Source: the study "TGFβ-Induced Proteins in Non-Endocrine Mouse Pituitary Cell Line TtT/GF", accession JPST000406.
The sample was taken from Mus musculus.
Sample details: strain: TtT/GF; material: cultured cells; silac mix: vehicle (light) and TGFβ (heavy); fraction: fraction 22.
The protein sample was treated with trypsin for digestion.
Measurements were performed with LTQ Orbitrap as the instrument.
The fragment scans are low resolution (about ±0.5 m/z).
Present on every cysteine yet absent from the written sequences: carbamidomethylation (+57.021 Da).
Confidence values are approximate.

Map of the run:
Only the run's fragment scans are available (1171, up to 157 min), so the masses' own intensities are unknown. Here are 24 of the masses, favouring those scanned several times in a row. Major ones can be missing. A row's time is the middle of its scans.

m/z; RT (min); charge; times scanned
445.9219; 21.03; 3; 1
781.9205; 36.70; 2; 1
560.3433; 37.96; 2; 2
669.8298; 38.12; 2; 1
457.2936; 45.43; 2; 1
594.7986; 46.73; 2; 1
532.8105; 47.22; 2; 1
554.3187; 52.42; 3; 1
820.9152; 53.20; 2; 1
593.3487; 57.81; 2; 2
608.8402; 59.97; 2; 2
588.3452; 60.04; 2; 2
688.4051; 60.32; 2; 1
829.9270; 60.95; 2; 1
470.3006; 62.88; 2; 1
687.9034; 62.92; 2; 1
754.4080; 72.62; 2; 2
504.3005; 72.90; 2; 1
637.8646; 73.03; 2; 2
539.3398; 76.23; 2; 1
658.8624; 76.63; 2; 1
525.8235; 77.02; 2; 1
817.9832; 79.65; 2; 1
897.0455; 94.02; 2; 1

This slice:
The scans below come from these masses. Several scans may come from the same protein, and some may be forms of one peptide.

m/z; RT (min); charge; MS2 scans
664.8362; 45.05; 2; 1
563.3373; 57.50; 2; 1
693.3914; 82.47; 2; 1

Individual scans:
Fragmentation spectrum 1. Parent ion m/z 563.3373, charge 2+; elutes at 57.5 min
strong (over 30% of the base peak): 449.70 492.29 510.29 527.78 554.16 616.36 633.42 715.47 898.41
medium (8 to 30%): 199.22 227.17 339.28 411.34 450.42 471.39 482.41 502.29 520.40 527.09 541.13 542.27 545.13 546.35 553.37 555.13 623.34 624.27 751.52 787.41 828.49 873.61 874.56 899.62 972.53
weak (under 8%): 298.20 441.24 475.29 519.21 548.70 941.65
Peaks accounted for: 339.28 [y3 +GTR(+6.02)]; 502.29 [y4 +Y]; 616.36 [y6 +GG]; 715.47 [y7 +V]; 828.49 [y8 +L]; 941.65 [y9 +I]; 471.39 [y9++]; 527.78 [y10++ +L]; 298.20 [b3 +ALI]; 411.34 [b4 +L]; 510.29 [b5 +V]; 787.41 [b8 +GGY]; 492.29 [b5-H2O]; 482.41 [a5]; 554.16 [precursor-H2O++]
First choice: ALILVGGYGTR(+6.02), confident, 99%
Source protein: Mannose-1-phosphate guanylyltransferase catalytic subunit beta (Gmppb, Q8BTZ7)

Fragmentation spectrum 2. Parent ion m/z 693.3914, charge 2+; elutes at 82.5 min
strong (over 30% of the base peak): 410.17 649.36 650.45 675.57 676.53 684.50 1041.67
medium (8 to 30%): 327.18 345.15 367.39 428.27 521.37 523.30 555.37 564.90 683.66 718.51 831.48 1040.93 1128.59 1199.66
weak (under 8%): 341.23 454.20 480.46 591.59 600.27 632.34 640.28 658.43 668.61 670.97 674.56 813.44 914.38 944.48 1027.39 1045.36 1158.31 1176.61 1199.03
Peaks accounted for: 341.23 [y3 +MGK(+6.02)]; 454.20 [y4 +L]; 718.51 [y6 +YT]; 944.48 [y8 +LL]; 1041.67 [y9 +P]; 521.37 [y9++]; 1128.59 [y10 +S]; 564.90 [y10++]; 1199.66 [y11 +A]; 345.15 [b4]; 668.61 [b7 +PLL]; 1176.61 [b11]; 327.18 [b4-H2O]; 650.45 [b7-H2O]; 914.38 [b9-H2O]; 555.37 [y5 or b6]; 831.48 [y7 or b8]; 684.50 [precursor-H2O++]
First choice: VSASPLLYTLMGK(+6.02), confident, 99%
Source protein: Transferrin receptor protein 1 (Tfrc, Q62351)

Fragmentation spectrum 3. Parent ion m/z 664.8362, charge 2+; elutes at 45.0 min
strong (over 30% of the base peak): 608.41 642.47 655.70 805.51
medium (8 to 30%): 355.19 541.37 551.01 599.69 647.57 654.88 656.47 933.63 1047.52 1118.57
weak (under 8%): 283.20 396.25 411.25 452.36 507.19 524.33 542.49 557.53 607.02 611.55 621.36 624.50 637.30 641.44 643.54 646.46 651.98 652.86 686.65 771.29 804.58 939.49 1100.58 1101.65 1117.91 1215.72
Peaks accounted for: 355.19 [y3 +SSR(+6.02)]; 541.37 [y4 +W]; 642.47 [y5 +T]; 805.51 [y6 +Y]; 933.63 [y7 +Q]; 1047.52 [y8 +N]; 1118.57 [y9 +A]; 1215.72 [y10 +P]; 608.41 [y10++]; 396.25 [b4]; 624.50 [y5-H2O]; 1100.58 [y9-H2O]; 551.01 [y9-H2O++]; 655.70 [precursor-H2O++]; 542.49 [y4 M+1]; 643.54 [y5 M+1]
First choice: LPANQYTWSSR(+6.02), confident, 99%
Source protein: Tripeptidyl-peptidase 2 (Tpp2, Q64514)

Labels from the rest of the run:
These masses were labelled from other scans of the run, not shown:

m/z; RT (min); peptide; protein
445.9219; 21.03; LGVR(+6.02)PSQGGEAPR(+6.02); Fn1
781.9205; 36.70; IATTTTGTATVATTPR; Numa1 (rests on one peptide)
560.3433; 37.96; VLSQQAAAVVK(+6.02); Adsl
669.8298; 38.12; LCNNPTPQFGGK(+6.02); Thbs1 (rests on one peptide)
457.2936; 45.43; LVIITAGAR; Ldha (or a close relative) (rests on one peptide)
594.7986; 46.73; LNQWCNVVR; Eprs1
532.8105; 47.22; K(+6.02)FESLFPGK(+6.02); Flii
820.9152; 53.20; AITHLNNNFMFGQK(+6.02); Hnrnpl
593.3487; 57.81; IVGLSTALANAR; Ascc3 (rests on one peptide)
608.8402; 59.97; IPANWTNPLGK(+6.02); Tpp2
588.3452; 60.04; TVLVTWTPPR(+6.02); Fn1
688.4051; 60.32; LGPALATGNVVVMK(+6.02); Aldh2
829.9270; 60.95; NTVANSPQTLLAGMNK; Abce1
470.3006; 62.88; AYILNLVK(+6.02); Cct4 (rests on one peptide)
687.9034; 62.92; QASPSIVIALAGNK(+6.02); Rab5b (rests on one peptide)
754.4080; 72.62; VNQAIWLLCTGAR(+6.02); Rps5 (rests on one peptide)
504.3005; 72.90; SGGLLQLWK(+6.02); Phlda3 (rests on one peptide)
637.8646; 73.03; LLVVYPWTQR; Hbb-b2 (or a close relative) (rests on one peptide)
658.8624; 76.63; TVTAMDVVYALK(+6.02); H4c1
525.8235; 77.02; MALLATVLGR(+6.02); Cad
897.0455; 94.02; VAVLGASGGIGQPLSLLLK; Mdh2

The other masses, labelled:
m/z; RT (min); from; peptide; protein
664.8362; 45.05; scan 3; LPANQYTWSSR(+6.02); Tpp2
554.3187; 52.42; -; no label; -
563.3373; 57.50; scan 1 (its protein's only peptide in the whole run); ALILVGGYGTR(+6.02); Gmppb (rests on one peptide)
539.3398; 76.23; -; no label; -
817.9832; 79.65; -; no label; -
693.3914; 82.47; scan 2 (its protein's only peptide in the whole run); VSASPLLYTLMGK(+6.02); Tfrc (rests on one peptide)